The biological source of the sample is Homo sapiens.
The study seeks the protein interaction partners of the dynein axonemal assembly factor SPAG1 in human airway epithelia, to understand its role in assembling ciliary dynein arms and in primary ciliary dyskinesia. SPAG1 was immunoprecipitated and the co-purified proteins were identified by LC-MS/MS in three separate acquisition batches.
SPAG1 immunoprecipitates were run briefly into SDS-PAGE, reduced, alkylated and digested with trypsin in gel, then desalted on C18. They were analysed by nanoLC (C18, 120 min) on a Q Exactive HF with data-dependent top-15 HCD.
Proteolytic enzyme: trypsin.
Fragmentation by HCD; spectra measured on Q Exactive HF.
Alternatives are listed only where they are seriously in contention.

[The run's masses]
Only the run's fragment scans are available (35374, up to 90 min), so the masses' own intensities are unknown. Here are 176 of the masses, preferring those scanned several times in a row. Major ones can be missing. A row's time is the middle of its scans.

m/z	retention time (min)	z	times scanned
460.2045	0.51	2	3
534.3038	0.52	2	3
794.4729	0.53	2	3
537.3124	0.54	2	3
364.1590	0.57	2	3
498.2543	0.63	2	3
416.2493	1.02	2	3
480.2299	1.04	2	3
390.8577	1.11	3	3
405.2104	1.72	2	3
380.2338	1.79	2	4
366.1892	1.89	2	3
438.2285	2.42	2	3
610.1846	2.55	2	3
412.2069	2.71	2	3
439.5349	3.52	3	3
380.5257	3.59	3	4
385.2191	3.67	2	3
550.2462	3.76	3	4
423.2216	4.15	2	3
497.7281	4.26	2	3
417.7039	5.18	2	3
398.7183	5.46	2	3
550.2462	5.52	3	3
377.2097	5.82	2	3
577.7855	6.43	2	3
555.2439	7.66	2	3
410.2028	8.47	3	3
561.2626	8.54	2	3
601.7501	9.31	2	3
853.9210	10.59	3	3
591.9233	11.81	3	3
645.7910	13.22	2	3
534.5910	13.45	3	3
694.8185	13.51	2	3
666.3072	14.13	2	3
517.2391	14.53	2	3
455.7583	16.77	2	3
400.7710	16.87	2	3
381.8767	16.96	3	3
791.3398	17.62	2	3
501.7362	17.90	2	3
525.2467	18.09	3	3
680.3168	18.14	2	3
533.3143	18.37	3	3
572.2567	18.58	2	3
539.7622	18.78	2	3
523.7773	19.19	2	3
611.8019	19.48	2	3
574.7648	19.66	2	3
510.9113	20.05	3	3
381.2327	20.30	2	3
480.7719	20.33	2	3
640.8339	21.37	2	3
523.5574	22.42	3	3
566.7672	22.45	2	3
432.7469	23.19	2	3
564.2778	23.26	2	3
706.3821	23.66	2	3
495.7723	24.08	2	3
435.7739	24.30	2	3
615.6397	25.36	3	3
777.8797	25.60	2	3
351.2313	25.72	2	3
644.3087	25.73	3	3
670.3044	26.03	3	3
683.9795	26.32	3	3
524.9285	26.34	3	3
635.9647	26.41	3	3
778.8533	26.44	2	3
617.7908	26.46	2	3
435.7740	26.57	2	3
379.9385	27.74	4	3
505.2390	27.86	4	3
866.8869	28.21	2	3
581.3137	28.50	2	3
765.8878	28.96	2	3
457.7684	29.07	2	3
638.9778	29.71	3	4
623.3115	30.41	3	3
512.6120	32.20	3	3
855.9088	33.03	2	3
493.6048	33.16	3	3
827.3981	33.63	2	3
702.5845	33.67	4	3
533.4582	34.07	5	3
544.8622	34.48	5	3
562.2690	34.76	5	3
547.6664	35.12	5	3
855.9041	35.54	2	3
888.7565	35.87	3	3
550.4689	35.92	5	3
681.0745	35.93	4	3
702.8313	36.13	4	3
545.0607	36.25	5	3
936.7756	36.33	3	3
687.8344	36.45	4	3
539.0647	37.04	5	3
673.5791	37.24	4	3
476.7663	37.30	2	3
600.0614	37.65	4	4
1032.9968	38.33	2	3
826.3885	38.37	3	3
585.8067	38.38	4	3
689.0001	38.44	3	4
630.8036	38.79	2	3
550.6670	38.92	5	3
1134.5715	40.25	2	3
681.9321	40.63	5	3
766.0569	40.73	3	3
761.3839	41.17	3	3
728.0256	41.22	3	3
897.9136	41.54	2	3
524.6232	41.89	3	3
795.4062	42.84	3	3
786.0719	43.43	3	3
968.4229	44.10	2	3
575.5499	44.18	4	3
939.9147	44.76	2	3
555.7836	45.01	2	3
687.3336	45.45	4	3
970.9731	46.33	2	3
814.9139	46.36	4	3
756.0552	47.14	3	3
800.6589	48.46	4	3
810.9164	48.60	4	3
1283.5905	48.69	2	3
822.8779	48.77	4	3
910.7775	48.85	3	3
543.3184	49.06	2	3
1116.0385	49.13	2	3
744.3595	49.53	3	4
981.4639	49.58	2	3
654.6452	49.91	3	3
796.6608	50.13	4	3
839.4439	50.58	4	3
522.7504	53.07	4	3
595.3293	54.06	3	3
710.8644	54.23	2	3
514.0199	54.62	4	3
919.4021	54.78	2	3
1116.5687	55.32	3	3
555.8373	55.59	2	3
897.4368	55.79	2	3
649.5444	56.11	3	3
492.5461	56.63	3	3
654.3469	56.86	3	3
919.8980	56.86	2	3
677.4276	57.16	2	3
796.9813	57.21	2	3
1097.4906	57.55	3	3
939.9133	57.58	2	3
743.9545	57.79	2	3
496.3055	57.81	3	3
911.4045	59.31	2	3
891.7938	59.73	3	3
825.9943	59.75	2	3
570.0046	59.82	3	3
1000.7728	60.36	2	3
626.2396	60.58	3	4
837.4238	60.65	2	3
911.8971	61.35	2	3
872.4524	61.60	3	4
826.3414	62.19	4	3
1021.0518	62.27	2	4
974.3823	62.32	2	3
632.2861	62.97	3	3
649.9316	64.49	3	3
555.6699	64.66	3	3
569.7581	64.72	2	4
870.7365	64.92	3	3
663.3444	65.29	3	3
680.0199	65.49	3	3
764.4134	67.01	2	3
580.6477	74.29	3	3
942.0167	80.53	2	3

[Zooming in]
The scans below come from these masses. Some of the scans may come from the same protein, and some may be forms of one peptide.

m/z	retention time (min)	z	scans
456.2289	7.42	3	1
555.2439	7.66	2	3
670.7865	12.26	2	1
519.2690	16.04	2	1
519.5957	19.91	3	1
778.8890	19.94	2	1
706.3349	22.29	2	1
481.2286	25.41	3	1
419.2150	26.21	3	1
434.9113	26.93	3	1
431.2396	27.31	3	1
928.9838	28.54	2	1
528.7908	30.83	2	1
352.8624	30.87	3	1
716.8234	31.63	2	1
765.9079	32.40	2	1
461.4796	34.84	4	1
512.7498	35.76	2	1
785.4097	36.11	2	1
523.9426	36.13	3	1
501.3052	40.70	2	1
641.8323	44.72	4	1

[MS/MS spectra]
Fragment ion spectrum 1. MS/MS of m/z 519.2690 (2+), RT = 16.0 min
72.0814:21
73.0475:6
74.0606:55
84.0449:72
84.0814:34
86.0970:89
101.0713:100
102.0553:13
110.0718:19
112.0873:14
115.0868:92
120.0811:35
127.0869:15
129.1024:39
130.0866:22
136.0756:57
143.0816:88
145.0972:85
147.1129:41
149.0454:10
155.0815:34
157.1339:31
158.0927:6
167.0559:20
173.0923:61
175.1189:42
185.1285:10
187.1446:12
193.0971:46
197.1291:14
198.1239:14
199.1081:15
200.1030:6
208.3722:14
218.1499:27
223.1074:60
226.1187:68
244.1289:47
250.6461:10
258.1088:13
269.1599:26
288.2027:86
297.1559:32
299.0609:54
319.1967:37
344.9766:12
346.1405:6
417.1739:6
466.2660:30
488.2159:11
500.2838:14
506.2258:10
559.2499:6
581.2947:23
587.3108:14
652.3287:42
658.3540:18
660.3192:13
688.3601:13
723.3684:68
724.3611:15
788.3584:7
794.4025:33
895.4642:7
Assignments: y1 +K 147.1129, y2 +A 218.1499, y3 +T 319.1967, y4 +F 466.2660, y5 +D 581.2947, y6 +A 652.3287, y7 +A 723.3684, y8 +A 794.4025, b2 +AA 143.0816, b3 +T 244.1289, y1-H2O 129.1024, y1-NH3 130.0866, b3-H2O 226.1187, b4-H2O 297.1559, a2 115.0868, internal AAD 258.1088, imm(T) 74.0606, imm(K-NH3) 84.0814, imm(F) 120.0811
Interpretation: AATAAADFTAK
Confidence in the match: 0.99
Other candidates: none

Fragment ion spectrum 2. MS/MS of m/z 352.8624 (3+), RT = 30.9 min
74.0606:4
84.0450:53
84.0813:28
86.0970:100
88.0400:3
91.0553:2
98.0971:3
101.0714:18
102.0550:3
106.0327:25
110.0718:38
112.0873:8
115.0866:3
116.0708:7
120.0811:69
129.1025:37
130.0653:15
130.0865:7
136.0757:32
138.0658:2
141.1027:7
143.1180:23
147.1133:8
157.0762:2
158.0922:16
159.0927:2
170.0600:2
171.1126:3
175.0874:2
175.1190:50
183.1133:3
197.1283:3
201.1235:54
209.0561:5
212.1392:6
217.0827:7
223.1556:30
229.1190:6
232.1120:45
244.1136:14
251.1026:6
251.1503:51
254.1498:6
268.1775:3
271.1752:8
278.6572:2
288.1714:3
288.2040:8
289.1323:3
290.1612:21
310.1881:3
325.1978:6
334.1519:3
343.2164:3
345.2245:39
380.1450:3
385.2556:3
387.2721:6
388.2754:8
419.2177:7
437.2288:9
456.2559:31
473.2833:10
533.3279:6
Assignments: y1 +R 175.1190, y2 +I 288.2040, y3 +G 345.2245, y4 +Q 473.2833, b2 +HL 251.1503, b3 +W 437.2288, y1-NH3 158.0922, y2-NH3 271.1752, y4-NH3 456.2559, b3-H2O 419.2177, a2 223.1556, internal GI-CO 143.1180, internal GI 171.1126, imm(Q-NH3) 84.0450, imm(L/I) 86.0970, imm(Q) 101.0714, imm(H) 110.0718, imm(R-NH3) 112.0873, imm(F) 120.0811, imm(W) 159.0927
Interpretation: HLWFQGIR
Confidence in the match: 0.99
Other candidates: none

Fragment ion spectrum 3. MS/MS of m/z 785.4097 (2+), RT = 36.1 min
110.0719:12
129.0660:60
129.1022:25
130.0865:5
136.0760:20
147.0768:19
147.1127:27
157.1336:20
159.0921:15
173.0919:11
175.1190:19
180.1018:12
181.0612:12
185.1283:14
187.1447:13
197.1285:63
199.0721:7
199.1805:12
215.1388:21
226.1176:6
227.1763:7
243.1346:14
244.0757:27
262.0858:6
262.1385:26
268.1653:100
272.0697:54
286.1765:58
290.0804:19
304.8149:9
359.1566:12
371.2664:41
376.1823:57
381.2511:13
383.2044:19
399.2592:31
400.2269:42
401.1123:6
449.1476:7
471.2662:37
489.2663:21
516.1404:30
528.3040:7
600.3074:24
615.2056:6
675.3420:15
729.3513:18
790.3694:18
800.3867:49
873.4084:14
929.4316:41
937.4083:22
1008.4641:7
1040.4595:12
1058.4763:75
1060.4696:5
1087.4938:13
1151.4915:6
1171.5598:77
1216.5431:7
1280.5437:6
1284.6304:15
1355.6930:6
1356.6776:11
Assignments: y1 +R 175.1190, y4 +PGA 400.2269, y5 +A 471.2662, y6 +E 600.3074, y7 +E 729.3513, y8 +A 800.3867, y9 +E 929.4316, y10 +E 1058.4763, y11 +I 1171.5598, y12 +I 1284.6304, y13 +A 1355.6930, b2 +LT 215.1388, b3 +A 286.1765, b4 +I 399.2592, y4-NH3 383.2044, y10-H2O 1040.4595, b2-H2O 197.1285, b3-H2O 268.1653, b4-H2O 381.2511, a2 187.1447, a4 371.2664, internal GA 129.0660, internal AI-CO 157.1336, internal TA 173.0919, internal AI 185.1283, internal II-CO 199.1805, internal APG 226.1176, internal II 227.1763, internal IE 243.1346
Interpretation: LTAIIEEAEEAPGAR
Confidence in the match: 0.99
Other candidates: none

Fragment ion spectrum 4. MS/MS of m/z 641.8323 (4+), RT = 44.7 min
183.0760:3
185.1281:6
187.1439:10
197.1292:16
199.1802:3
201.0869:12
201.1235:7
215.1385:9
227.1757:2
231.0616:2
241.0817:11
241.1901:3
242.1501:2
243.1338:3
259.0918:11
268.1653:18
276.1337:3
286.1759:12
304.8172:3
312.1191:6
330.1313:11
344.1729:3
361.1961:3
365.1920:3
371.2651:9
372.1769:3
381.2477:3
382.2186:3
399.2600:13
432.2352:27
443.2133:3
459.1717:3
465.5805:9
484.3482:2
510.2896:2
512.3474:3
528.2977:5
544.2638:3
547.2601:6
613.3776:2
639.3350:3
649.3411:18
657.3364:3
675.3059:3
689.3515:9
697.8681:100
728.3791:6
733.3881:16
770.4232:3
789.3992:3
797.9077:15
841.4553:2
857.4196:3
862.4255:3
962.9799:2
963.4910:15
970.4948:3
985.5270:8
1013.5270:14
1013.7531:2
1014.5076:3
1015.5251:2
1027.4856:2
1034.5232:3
Relative to scan 3, this peptide measures about 994.50 Da heavier. The peaks in common include scan 3's b2, b3 and b4.
Assignments: y2 +WR 361.1961, y3 +A 432.2352, y4 +D 547.2601, y8 1013.5270, y11++ +GAR 649.3411, y12++ +P 697.8681, y12+++ 465.5805, y13++ +A 733.3881, y14++ +E 797.9077, y15++ +E 862.4255, b2 +LT 215.1385, b3 +A 286.1759, b4 +I 399.2600, b5 +I 512.3474, b7 +EE 770.4232, b8 +A 841.4553, b9 +E 970.4948, y2-NH3 344.1729, y12-NH3++ 689.3515, y14-NH3++ 789.3992, b2-H2O 197.1292, b3-H2O 268.1653, b4-H2O 381.2477, a2 187.1439, a4 371.2651, a5 484.3482, internal EA-H2O 183.0760, internal AI 185.1281, internal II-CO 199.1802, internal EA 201.0869, internal II 227.1757, internal EE-H2O 241.0817, internal QL 242.1501, internal IE 243.1338, internal EE 259.0918, internal EEA-H2O 312.1191, internal EEA 330.1313, internal IEE 372.1769, internal RPQ 382.2186, internal IEEA 443.2133, internal EEAE 459.1717
Interpretation: LTAIIEEAEEAPGARPQLQDAWR
Confidence in the match: 0.99
Other candidates: none

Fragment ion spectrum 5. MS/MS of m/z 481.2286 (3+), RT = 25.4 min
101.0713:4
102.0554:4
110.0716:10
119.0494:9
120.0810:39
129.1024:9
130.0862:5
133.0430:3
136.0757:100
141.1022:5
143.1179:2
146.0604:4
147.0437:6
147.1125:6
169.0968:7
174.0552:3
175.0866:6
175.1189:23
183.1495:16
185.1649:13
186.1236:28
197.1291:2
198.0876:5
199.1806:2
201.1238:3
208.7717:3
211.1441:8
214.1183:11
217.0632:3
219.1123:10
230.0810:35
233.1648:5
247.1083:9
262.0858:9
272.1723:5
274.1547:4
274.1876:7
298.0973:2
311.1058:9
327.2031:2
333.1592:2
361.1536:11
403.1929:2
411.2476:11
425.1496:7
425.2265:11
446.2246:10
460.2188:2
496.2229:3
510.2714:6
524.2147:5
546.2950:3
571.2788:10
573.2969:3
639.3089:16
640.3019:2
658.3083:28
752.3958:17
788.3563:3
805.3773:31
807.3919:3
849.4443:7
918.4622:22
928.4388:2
Assignments: y1 +R 175.1189, y2 +V 274.1876, y3 +H 411.2476, y4 +C(+57.02) 571.2788, y5 +S 658.3083, y6 +F 805.3773, y6++ 403.1929, y7 +L 918.4622, b2 +YM(+15.99) 311.1058, b3 +N 425.1496, b4 +V 524.2147, y5-H2O 640.3019, y6-NH3 788.3563, b2-CH4SO 247.1083, b3-CH4SO 361.1536, b4-CH4SO 460.2188, a4 496.2229, internal NV-CO 186.1236, internal NV 214.1183, internal M(+15.99)N 262.0858, internal C(+57.02)H 298.0973, internal NVL 327.2031, imm(H) 110.0716, imm(F) 120.0810, imm(C(cam)) 133.0430, imm(Y) 136.0757
Interpretation: YM(+15.99)NVLFSC(+57.02)HVR
Confidence in the match: 0.99
Other candidates: none

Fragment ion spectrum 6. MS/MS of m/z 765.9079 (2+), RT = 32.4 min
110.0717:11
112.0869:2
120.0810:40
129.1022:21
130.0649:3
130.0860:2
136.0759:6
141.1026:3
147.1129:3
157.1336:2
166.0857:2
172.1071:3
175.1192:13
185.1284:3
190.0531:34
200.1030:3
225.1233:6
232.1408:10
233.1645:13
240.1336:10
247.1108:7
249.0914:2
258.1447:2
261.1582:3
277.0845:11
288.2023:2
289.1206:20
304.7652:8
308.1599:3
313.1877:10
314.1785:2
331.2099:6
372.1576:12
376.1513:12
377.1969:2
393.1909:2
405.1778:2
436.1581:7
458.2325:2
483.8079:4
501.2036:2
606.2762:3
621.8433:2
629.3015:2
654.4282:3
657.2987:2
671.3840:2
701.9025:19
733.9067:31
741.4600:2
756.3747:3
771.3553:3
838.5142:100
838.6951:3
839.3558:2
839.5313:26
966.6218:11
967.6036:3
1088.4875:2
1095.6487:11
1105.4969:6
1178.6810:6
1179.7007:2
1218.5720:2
Assignments: y1 +R 175.1192, y2 +G 232.1408, y3 +V 331.2099, y6 +PLL 654.4282, y7 +S 741.4600, y8 +P 838.5142, y9 +K 966.6218, y9++ 483.8079, y10 +E 1095.6487, y11++ +M(+15.99) 621.8433, y12++ +V 671.3840, b1 +(+42.01)-M(+15.99) 190.0531, b2 +V 289.1206, b3 +M(+15.99) 436.1581, y3-NH3 314.1785, y11-CH4SO 1178.6810, b2-CH4SO 225.1233, b3-CH4SO 372.1576, b4-CH4SO 501.2036, precursor-CH4SO++ 733.9067, internal EK-H2O 240.1336, internal VM(+15.99) 247.1108, internal M(+15.99)E-CO 249.0914, internal EK 258.1447, internal M(+15.99)E 277.0845, internal KPS 313.1877, internal VM(+15.99)E 376.1513, internal M(+15.99)EK 405.1778, imm(R-NH3) 112.0869
Interpretation: (+42.01)-M(+15.99)VM(+15.99)EKPSPLLVGR
Confidence in the match: 0.99
Other candidates: none

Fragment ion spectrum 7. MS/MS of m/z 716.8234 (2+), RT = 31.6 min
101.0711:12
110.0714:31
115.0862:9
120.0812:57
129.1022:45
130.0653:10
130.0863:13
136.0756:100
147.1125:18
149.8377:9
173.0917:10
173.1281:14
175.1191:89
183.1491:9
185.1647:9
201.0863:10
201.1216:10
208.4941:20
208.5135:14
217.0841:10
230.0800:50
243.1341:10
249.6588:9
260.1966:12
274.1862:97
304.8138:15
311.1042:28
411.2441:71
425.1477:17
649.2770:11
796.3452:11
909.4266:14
Compared with scan 5, the neutral mass is about 9.03 Da lighter. The peaks in common include that scan's b2, b3, y1, y2 and y3. Shifted by that mass: scan 5's y5 to 649.2770, y6 to 796.3452, y7 to 909.4266.
Assignments: y1 +R 175.1191, y2 +V 274.1862, y3 +H 411.2441, y5 +SC(+47.98) 649.2770, y6 +F 796.3452, y7 +L 909.4266, b2 +YM(+15.99) 311.1042, b3 +N 425.1477, imm(H) 110.0714, imm(F) 120.0812, imm(Y) 136.0756
Interpretation: YM(+15.99)NVLFSC(+47.98)HVR
Confidence in the match: 0.85
Other candidates: something unlisted (confidence 0.15)

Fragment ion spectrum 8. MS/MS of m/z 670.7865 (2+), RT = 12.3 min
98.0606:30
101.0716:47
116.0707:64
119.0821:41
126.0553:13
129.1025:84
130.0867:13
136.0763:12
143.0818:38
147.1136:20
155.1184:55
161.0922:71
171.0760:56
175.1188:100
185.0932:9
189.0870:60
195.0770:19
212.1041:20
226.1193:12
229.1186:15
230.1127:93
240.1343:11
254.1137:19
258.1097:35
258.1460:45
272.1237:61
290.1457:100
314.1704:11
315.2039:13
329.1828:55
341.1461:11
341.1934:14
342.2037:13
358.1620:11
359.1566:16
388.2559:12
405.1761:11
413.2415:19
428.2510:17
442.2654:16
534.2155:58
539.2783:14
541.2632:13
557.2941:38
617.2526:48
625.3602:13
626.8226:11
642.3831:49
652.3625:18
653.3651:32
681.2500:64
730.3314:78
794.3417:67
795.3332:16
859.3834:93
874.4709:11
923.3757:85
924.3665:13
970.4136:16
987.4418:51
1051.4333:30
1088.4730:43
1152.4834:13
Assignments: y1 +R 175.1188, y2 +D 290.1457, y3 +D 405.1761, y4 +E 534.2155, y5 +M(+15.99) 681.2500, y6 +L 794.3417, y7 +E 923.3757, y9 +TQ 1152.4834, b2 +ST 189.0870, b9 1051.4333, y5-CH4SO 617.2526, y6-CH4SO 730.3314, y7-CH4SO 859.3834, y8-CH4SO 987.4418, b2-H2O 171.0760, b3-H2O 272.1237, a2 161.0922, internal TQE-H2O 341.1461, internal TQE 359.1566, imm(Q) 101.0716
Interpretation: STTQELM(+15.99)EDDR
Confidence in the match: 0.99
Other candidates: none

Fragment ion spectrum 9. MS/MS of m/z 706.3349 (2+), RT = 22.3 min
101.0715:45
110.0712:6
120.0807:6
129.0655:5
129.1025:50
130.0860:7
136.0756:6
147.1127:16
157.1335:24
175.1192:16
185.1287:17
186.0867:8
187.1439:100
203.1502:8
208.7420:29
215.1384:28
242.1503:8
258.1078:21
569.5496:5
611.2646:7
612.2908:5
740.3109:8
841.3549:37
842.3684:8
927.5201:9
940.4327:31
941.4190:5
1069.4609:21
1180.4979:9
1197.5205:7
Assignments: y1 +K 147.1127, y5 611.2646, y6 +E 740.3109, y7 +T 841.3549, y8 +V 940.4327, y9 +E 1069.4609, y10 +Q 1197.5205, b2 +TL 215.1384, y1-H2O 129.1025, y1-NH3 130.0860, y10-NH3 1180.4979, a2 187.1439, internal LQ 242.1503, internal QE 258.1078, imm(Q) 101.0715
Interpretation: TLQEVTEM(+31.99)DSVK
Confidence in the match: 0.85
Other candidates: something unlisted (confidence 0.15)

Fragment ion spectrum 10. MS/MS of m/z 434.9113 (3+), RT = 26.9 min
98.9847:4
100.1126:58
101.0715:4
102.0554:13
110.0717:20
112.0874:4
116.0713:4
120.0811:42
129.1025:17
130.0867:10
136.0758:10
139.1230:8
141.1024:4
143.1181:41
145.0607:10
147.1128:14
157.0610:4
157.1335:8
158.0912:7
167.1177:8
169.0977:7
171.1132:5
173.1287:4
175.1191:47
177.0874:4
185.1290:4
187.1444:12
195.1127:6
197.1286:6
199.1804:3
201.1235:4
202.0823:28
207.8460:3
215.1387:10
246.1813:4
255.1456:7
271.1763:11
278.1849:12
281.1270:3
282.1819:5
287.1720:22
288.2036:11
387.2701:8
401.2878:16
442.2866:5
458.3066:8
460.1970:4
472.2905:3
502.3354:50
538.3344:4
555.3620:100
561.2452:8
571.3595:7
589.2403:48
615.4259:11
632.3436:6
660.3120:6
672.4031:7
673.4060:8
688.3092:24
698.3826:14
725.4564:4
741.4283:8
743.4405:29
Assignments: y1 +R 175.1191, y2 +I 288.2036, y3 +L 401.2878, y4 +T 502.3354, y5 +I 615.4259, b3 +(+43.01)-MRE 460.1970, b4 +E 589.2403, b5 +V 688.3092, y1-NH3 158.0912, y2-NH3 271.1763, a4 561.2452, a5 660.3120, imm(E) 102.0554, imm(R-NH3) 112.0874
Interpretation: (+43.01)-MREEVITLIR
Confidence in the match: 0.65
Other candidates: something unlisted (confidence 0.35)

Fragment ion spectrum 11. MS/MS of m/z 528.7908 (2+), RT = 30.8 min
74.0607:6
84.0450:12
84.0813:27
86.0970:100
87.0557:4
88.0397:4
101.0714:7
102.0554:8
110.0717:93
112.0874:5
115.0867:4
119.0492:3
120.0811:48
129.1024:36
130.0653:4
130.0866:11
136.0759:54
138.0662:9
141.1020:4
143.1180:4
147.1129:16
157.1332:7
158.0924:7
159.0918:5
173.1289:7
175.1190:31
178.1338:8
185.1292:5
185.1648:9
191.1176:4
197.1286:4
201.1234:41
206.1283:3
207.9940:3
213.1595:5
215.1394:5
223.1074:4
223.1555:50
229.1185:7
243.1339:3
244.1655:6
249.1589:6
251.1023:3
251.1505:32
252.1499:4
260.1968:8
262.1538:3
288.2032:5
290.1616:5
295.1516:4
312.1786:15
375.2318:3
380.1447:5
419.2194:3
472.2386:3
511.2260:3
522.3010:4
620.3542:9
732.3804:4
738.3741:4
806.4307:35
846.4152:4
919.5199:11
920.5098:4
The same neutral mass as scan 2, in a different charge state and at about the same time. Recurring here: that scan's b2, y1 and y2.
Assignments: y1 +R 175.1190, y2 +I 288.2032, y5 +FQG 620.3542, y6 +W 806.4307, y7 +L 919.5199, b2 +HL 251.1505, y1-NH3 158.0924, b3-H2O 419.2194, a2 223.1555, imm(Q-NH3) 84.0450, imm(L/I) 86.0970, imm(Q) 101.0714, imm(H) 110.0717, imm(R-NH3) 112.0874, imm(F) 120.0811, imm(W) 159.0918
Interpretation: HLWFQGIR
Confidence in the match: 0.99
Other candidates: none

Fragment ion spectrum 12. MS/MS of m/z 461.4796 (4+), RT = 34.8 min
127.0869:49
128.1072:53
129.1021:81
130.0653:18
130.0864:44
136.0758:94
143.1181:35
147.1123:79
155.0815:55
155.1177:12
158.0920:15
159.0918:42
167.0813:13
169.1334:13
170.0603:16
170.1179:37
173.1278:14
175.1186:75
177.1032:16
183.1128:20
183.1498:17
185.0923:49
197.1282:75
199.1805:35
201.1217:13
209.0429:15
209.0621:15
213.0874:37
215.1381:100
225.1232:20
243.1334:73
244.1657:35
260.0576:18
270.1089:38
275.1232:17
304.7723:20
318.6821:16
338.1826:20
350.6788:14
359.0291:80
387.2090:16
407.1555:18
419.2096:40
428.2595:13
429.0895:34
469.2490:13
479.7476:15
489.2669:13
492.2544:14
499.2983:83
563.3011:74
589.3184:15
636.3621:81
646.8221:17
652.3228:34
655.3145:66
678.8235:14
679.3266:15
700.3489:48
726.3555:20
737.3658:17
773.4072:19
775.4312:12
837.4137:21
Assignments: y1 +R 175.1186, y4 +GM(+15.99)L 492.2544, y5 +A 563.3011, y6 +H 700.3489, y6++ 350.6788, y7 +H 837.4137, y7++ 419.2096, y12++ 678.8235, b2 +EL 243.1334, y1-NH3 158.0920, y4-CH4SO 428.2595, y5-CH4SO 499.2983, y6-CH4SO++ 318.6821, y7-CH4SO++ 387.2090, y12-CH4SO++ 646.8221, b2-H2O 225.1232, b4-H2O 469.2490, a2 215.1381, internal PDG 270.1089, internal SIH 338.1826, internal DGFS 407.1555, y12++ isotope 679.3266
Interpretation: ELFPDGFSIHHAGM(+15.99)LR
Confidence in the match: 0.90
Other candidates: none

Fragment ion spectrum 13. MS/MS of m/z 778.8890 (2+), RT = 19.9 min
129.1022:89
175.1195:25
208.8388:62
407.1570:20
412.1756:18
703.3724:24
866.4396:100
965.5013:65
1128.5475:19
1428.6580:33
Assignments: y1 +R 175.1195, y6 703.3724, y7 +Y 866.4396, y8 +V 965.5013, y9 +Y 1128.5475, y12 +GEN 1428.6580, b4-NH3 412.1756, internal ENY 407.1570
Interpretation: KGENYVYINEATR
Confidence in the match: 0.99
Other candidates: none

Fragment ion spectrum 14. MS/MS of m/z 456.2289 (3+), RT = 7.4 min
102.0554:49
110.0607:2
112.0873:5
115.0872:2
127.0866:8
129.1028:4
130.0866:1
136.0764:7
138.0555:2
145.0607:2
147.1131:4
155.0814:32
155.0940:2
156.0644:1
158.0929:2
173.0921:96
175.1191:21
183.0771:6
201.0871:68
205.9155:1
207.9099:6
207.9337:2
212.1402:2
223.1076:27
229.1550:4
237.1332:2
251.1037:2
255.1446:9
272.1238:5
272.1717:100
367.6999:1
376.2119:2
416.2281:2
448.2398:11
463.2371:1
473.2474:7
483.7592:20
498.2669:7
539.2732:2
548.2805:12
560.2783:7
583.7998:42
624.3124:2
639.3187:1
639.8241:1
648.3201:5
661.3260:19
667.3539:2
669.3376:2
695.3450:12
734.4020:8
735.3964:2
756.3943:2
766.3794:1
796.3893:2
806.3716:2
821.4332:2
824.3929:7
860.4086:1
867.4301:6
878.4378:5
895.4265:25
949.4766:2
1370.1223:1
Assignments: no ion series assigned
Interpretation: no peptide assigned

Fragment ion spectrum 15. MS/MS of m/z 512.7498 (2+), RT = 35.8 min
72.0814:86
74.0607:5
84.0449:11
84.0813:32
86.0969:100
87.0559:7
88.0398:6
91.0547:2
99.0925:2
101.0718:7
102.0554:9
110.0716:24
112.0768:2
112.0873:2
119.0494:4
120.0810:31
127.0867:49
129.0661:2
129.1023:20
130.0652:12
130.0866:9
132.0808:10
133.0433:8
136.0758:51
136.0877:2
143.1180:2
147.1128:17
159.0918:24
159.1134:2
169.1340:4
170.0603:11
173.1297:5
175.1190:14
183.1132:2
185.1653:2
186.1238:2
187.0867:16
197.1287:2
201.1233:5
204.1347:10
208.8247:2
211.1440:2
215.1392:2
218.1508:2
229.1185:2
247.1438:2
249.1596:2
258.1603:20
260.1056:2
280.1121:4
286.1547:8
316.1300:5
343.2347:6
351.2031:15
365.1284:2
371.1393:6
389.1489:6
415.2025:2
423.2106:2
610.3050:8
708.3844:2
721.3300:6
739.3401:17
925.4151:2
Assignments: y1 +K 147.1128, y2 +G 204.1347, y3 +F 351.2031, y5 +VC(+57.02) 610.3050, y6 +E 739.3401, y7 +W 925.4151, b2 +VW 286.1547, b3 +E 415.2025, y1-H2O 129.1023, y1-NH3 130.0866, y2-H2O 186.1238, y6-H2O 721.3300, a2 258.1603, internal C(+57.02)FG 365.1284, internal EVC(+57.02)-H2O 371.1393, internal EVC(+57.02) 389.1489, imm(V) 72.0814, imm(E-H2O) 84.0449, imm(K-NH3) 84.0813, imm(E) 102.0554, imm(F) 120.0810, imm(C(cam)) 133.0433, imm(W) 159.0918
Interpretation: VWEVC(+57.02)FGK
Confidence in the match: 0.99
Other candidates: none

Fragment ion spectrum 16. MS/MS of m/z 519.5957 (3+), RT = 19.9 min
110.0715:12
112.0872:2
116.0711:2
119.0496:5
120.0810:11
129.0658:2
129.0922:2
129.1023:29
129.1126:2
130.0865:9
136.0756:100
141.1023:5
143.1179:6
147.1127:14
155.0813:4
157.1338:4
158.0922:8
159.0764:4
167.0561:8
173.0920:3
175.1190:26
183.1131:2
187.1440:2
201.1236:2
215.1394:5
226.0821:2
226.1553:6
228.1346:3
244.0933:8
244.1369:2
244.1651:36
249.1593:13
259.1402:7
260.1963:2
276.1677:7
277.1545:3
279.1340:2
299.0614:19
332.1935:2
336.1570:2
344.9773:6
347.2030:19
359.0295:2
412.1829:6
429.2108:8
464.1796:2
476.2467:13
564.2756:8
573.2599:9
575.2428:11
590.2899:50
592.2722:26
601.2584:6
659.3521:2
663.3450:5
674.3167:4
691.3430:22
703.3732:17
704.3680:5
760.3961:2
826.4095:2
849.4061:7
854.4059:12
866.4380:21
The same neutral mass as scan 13, in a different charge state and at about the same time. The peaks in common include scan 13's y1, y6 and y7.
Assignments: y1 +R 175.1190, y2 +T 276.1677, y3 +A 347.2030, y4 +E 476.2467, y5 +N 590.2899, y6 +I 703.3732, y7 +Y 866.4380, b4 429.2108, b5 +Y 592.2722, b6 +V 691.3430, b7 +Y 854.4059, y1-NH3 158.0922, y2-NH3 259.1402, y5-NH3 573.2599, y7-NH3 849.4061, b4-NH3 412.1829, b5-NH3 575.2428, b6-NH3 674.3167, a5 564.2756, a6 663.3450, a7 826.4095, internal AT-H2O 155.0813, internal AT 173.0920, internal EN-H2O 226.0821, internal IN 228.1346, internal EN 244.0933, internal YI-CO 249.1593, internal YI 277.1545, internal GENY 464.1796, imm(R-NH3) 112.0872, imm(R) 129.1126, imm(Y) 136.0756
Interpretation: KGENYVYINEATR
Confidence in the match: 0.99
Other candidates: none

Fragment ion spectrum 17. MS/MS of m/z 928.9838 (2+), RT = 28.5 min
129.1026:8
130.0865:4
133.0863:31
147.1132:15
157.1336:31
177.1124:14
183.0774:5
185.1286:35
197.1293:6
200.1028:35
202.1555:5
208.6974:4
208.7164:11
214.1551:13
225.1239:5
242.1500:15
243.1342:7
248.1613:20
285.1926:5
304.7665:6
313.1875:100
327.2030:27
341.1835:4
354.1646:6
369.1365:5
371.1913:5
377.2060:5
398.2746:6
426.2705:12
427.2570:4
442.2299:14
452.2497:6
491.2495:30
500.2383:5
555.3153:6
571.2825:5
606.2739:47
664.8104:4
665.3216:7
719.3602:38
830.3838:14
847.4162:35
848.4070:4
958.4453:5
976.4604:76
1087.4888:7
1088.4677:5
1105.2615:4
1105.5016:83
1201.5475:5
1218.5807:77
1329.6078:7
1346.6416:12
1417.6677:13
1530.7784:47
Assignments: no ion series assigned
Interpretation: not identified

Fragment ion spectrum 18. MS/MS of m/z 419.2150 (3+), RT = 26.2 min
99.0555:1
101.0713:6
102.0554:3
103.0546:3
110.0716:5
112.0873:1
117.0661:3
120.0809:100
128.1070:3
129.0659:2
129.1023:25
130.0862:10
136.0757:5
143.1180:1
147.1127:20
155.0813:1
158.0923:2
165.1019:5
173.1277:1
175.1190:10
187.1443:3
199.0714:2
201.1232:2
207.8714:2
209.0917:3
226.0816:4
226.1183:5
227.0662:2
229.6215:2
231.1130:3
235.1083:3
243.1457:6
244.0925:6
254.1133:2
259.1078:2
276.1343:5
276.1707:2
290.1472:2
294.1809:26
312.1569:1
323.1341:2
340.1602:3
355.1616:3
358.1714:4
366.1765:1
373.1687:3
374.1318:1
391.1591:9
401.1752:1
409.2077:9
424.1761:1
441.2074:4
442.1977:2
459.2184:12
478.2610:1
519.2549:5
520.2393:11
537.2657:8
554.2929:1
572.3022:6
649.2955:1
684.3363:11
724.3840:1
Assignments: y1 +K 147.1127, y2 +F 294.1809, y3 +D 409.2077, y4 +Q 537.2657, y5 +F 684.3363, b2 +NK 243.1457, b3 +D 358.1714, b4 +T 459.2184, b5 +L 572.3022, y1-H2O 129.1023, y1-NH3 130.0862, y2-H2O 276.1707, y4-H2O 519.2549, y4-NH3 520.2393, b2-NH3 226.1183, b3-H2O 340.1602, b4-H2O 441.2074, b4-NH3 442.1977, b5-H2O 554.2929, internal QD 244.0925, internal FQ 276.1343, internal FQD 391.1591, imm(Q) 101.0713, imm(F) 120.0809
Interpretation: NKDTLFQDFK
Confidence in the match: 0.99
Other candidates: none

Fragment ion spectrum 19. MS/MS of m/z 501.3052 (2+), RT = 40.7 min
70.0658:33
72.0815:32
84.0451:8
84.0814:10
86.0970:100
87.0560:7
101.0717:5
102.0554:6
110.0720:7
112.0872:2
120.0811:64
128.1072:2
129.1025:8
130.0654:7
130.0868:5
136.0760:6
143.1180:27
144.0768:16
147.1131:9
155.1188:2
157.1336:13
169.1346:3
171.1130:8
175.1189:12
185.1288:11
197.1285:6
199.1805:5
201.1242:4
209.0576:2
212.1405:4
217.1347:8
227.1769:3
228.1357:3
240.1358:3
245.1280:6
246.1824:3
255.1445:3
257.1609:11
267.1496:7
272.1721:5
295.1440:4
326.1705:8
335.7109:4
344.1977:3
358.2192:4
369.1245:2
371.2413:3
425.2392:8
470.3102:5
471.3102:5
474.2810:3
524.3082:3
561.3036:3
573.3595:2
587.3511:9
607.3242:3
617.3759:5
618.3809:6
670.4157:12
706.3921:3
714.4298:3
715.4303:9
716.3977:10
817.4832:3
Assignments: y1 +K 147.1131, y2 +V 246.1824, y5 +VEV 573.3595, y6 +P 670.4157, y6++ 335.7109, y7 +F 817.4832, b2 +LA 185.1288, y1-H2O 129.1025, y1-NH3 130.0868, a2 157.1336, internal PV-CO 169.1346, internal PV 197.1285, internal FP-CO 217.1347, internal FP 245.1280, internal PVE 326.1705, internal FPV 344.1977, internal PVEV 425.2392, internal PVEVV 524.3082, imm(P) 70.0658, imm(V) 72.0815, imm(E-H2O) 84.0451, imm(K-NH3) 84.0814, imm(L/I) 86.0970, imm(E) 102.0554, imm(F) 120.0811
Interpretation: LAFPVEVVK
Confidence in the match: 0.98
Other candidates: none
Likely co-fragmented peptide: GDLPFVVPR, 2+, precursor 500.29. Ions: y1 175.1189, y2 272.1721, y3 371.2413, y4 470.3102, y5 617.3759, y6 714.4298

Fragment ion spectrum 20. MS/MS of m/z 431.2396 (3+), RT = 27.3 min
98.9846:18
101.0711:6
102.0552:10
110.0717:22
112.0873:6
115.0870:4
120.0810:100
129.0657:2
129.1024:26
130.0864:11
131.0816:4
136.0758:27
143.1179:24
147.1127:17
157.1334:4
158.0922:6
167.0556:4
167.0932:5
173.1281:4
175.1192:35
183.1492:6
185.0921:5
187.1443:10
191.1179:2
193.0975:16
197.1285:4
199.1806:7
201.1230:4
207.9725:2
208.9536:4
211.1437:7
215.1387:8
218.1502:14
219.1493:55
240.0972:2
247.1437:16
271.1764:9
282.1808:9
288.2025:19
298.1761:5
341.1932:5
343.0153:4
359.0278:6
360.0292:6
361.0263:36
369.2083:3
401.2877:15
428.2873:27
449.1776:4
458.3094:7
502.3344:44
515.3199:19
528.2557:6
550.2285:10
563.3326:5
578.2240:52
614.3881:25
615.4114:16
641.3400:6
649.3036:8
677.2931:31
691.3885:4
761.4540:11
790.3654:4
Assignments: y1 +R 175.1192, y2 +I 288.2025, y3 +L 401.2877, y4 +T 502.3344, y5 +I 615.4114, b3 +M(+31.99)RE 449.1776, b4 +E 578.2240, b5 +V 677.2931, b6 +I 790.3654, y1-NH3 158.0922, y2-NH3 271.1764, a4 550.2285, imm(E) 102.0552, imm(R-NH3) 112.0873
Interpretation: M(+31.99)REEVITLIR
Confidence in the match: 0.85
Other candidates: something unlisted (confidence 0.15)

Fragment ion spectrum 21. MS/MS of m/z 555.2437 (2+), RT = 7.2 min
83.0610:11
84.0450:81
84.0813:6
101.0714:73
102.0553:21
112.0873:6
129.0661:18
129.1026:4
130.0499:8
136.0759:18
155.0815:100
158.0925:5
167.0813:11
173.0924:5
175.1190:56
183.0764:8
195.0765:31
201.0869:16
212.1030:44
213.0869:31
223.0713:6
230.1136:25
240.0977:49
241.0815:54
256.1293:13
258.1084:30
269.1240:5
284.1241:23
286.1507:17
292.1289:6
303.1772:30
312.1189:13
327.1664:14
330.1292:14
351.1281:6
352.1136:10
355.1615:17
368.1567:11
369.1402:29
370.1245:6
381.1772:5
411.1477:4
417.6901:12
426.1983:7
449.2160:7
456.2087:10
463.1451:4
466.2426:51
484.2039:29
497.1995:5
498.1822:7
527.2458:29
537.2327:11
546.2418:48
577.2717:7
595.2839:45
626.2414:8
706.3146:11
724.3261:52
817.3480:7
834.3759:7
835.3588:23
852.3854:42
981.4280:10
Assignments: y1 +R 175.1190, y2 +Q 303.1772, y3 +Y 466.2426, y4 +E 595.2839, y5 +E 724.3261, y6 +Q 852.3854, y7 +E 981.4280, b2 +QE 258.1084, y1-NH3 158.0925, y2-NH3 286.1507, y3-NH3 449.2160, y4-H2O 577.2717, y5-H2O 706.3146, y6-H2O 834.3759, y6-NH3 835.3588, y6-H2O++ 417.6901, b2-H2O 240.0977, b2-NH3 241.0815, b3-H2O 368.1567, b3-NH3 369.1402, b4-H2O 497.1995, b4-NH3 498.1822, b5-H2O 626.2414, a1 101.0714, a2 230.1136, precursor-H2O++ 546.2418, internal YQ 292.1289, imm(E-H2O) 84.0450, imm(E) 102.0553, imm(R-NH3) 112.0873, imm(Y) 136.0759
Interpretation: QEQEEYQR
Confidence in the match: 0.90
Other candidates: none

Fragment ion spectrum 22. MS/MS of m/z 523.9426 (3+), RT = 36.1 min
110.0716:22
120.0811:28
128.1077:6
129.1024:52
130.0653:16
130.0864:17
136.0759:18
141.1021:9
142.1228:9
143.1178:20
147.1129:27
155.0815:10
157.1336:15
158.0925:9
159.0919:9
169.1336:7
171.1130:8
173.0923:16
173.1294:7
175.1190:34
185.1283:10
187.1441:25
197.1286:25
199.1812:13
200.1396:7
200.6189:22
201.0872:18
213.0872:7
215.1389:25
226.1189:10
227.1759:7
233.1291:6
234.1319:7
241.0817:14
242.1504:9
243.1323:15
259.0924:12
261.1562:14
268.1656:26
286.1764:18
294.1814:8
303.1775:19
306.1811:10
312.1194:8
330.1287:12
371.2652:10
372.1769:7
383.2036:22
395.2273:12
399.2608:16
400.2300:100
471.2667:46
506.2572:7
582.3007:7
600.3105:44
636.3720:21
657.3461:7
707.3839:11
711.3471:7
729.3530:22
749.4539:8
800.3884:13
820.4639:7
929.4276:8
Same neutral mass as scan 3, at another charge and at about the same time. Shared peaks include scan 3's b4, y1, y4, y5, y6, y7, y8 and y9.
Assignments: y1 +R 175.1190, y3 +GA 303.1775, y4 +P 400.2300, y4++ 200.6189, y5 +A 471.2667, y6 +E 600.3105, y7 +E 729.3530, y8 +A 800.3884, y9 +E 929.4276, b2 +LT 215.1389, b3 +A 286.1764, b4 +I 399.2608, y1-NH3 158.0925, y4-NH3 383.2036, y6-H2O 582.3007, y7-H2O 711.3471, b2-H2O 197.1286, b3-H2O 268.1656, a2 187.1441, a4 371.2652, internal PG 155.0815, internal AI-CO 157.1336, internal TA 173.0923, internal AI 185.1283, internal II-CO 199.1812, internal EA 201.0872, internal APG 226.1189, internal II 227.1759, internal EE-H2O 241.0817, internal IE 243.1323, internal EE 259.0924, internal EEA-H2O 312.1194, internal EEA 330.1287, internal IEE 372.1769
Interpretation: LTAIIEEAEEAPGAR
Confidence in the match: 0.99
Other candidates: none

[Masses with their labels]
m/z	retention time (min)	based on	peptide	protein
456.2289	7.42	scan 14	unlabelled	-
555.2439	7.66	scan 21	QEQEEYQR	MYO1D
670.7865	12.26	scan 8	STTQELM(+15.99)EDDR	EPPK1
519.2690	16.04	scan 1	AATAAADFTAK	STRAP
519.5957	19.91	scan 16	KGENYVYINEATR	EPPK1
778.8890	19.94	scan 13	KGENYVYINEATR	EPPK1
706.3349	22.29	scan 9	TLQEVTEM(+31.99)DSVK	EPPK1
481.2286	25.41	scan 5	YM(+15.99)NVLFSC(+57.02)HVR	MYO1D
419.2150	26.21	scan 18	NKDTLFQDFK	MYO1D
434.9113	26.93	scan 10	(+43.01)-MREEVITLIR (uncertain)	IQGAP1, if the peptide is right
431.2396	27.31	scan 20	M(+31.99)REEVITLIR	IQGAP1
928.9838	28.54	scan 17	unlabelled	-
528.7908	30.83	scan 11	HLWFQGIR	EPPK1
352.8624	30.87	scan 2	HLWFQGIR	EPPK1
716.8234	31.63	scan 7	YM(+15.99)NVLFSC(+47.98)HVR	MYO1D
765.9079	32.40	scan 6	(+42.01)-M(+15.99)VM(+15.99)EKPSPLLVGR	G3BP1 (or a close relative)
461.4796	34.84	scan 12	ELFPDGFSIHHAGM(+15.99)LR	ASCC3
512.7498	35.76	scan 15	VWEVC(+57.02)FGK	TBL2
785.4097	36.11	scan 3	LTAIIEEAEEAPGAR	EPPK1
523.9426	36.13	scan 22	LTAIIEEAEEAPGAR	EPPK1
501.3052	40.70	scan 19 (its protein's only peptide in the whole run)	LAFPVEVVK	IFT172 (rests on one peptide)
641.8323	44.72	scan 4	LTAIIEEAEEAPGARPQLQDAWR	EPPK1

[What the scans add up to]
- Scans 2, 3, 4, 8, 9, 11, 13, 16 and 22: 6 peptides of Epiplakin (EPPK1, P58107). These scans cover residues 1762-1774, 2171-2178, 2205-2215, 2571-2593 and 2742-2753 of its 5088 residues.
- Scans 5, 7, 18 and 21: 3 peptides of Unconventional myosin-Id (MYO1D, O94832). These scans cover residues 418-425, 523-532 and 854-864 of its 1006 residues.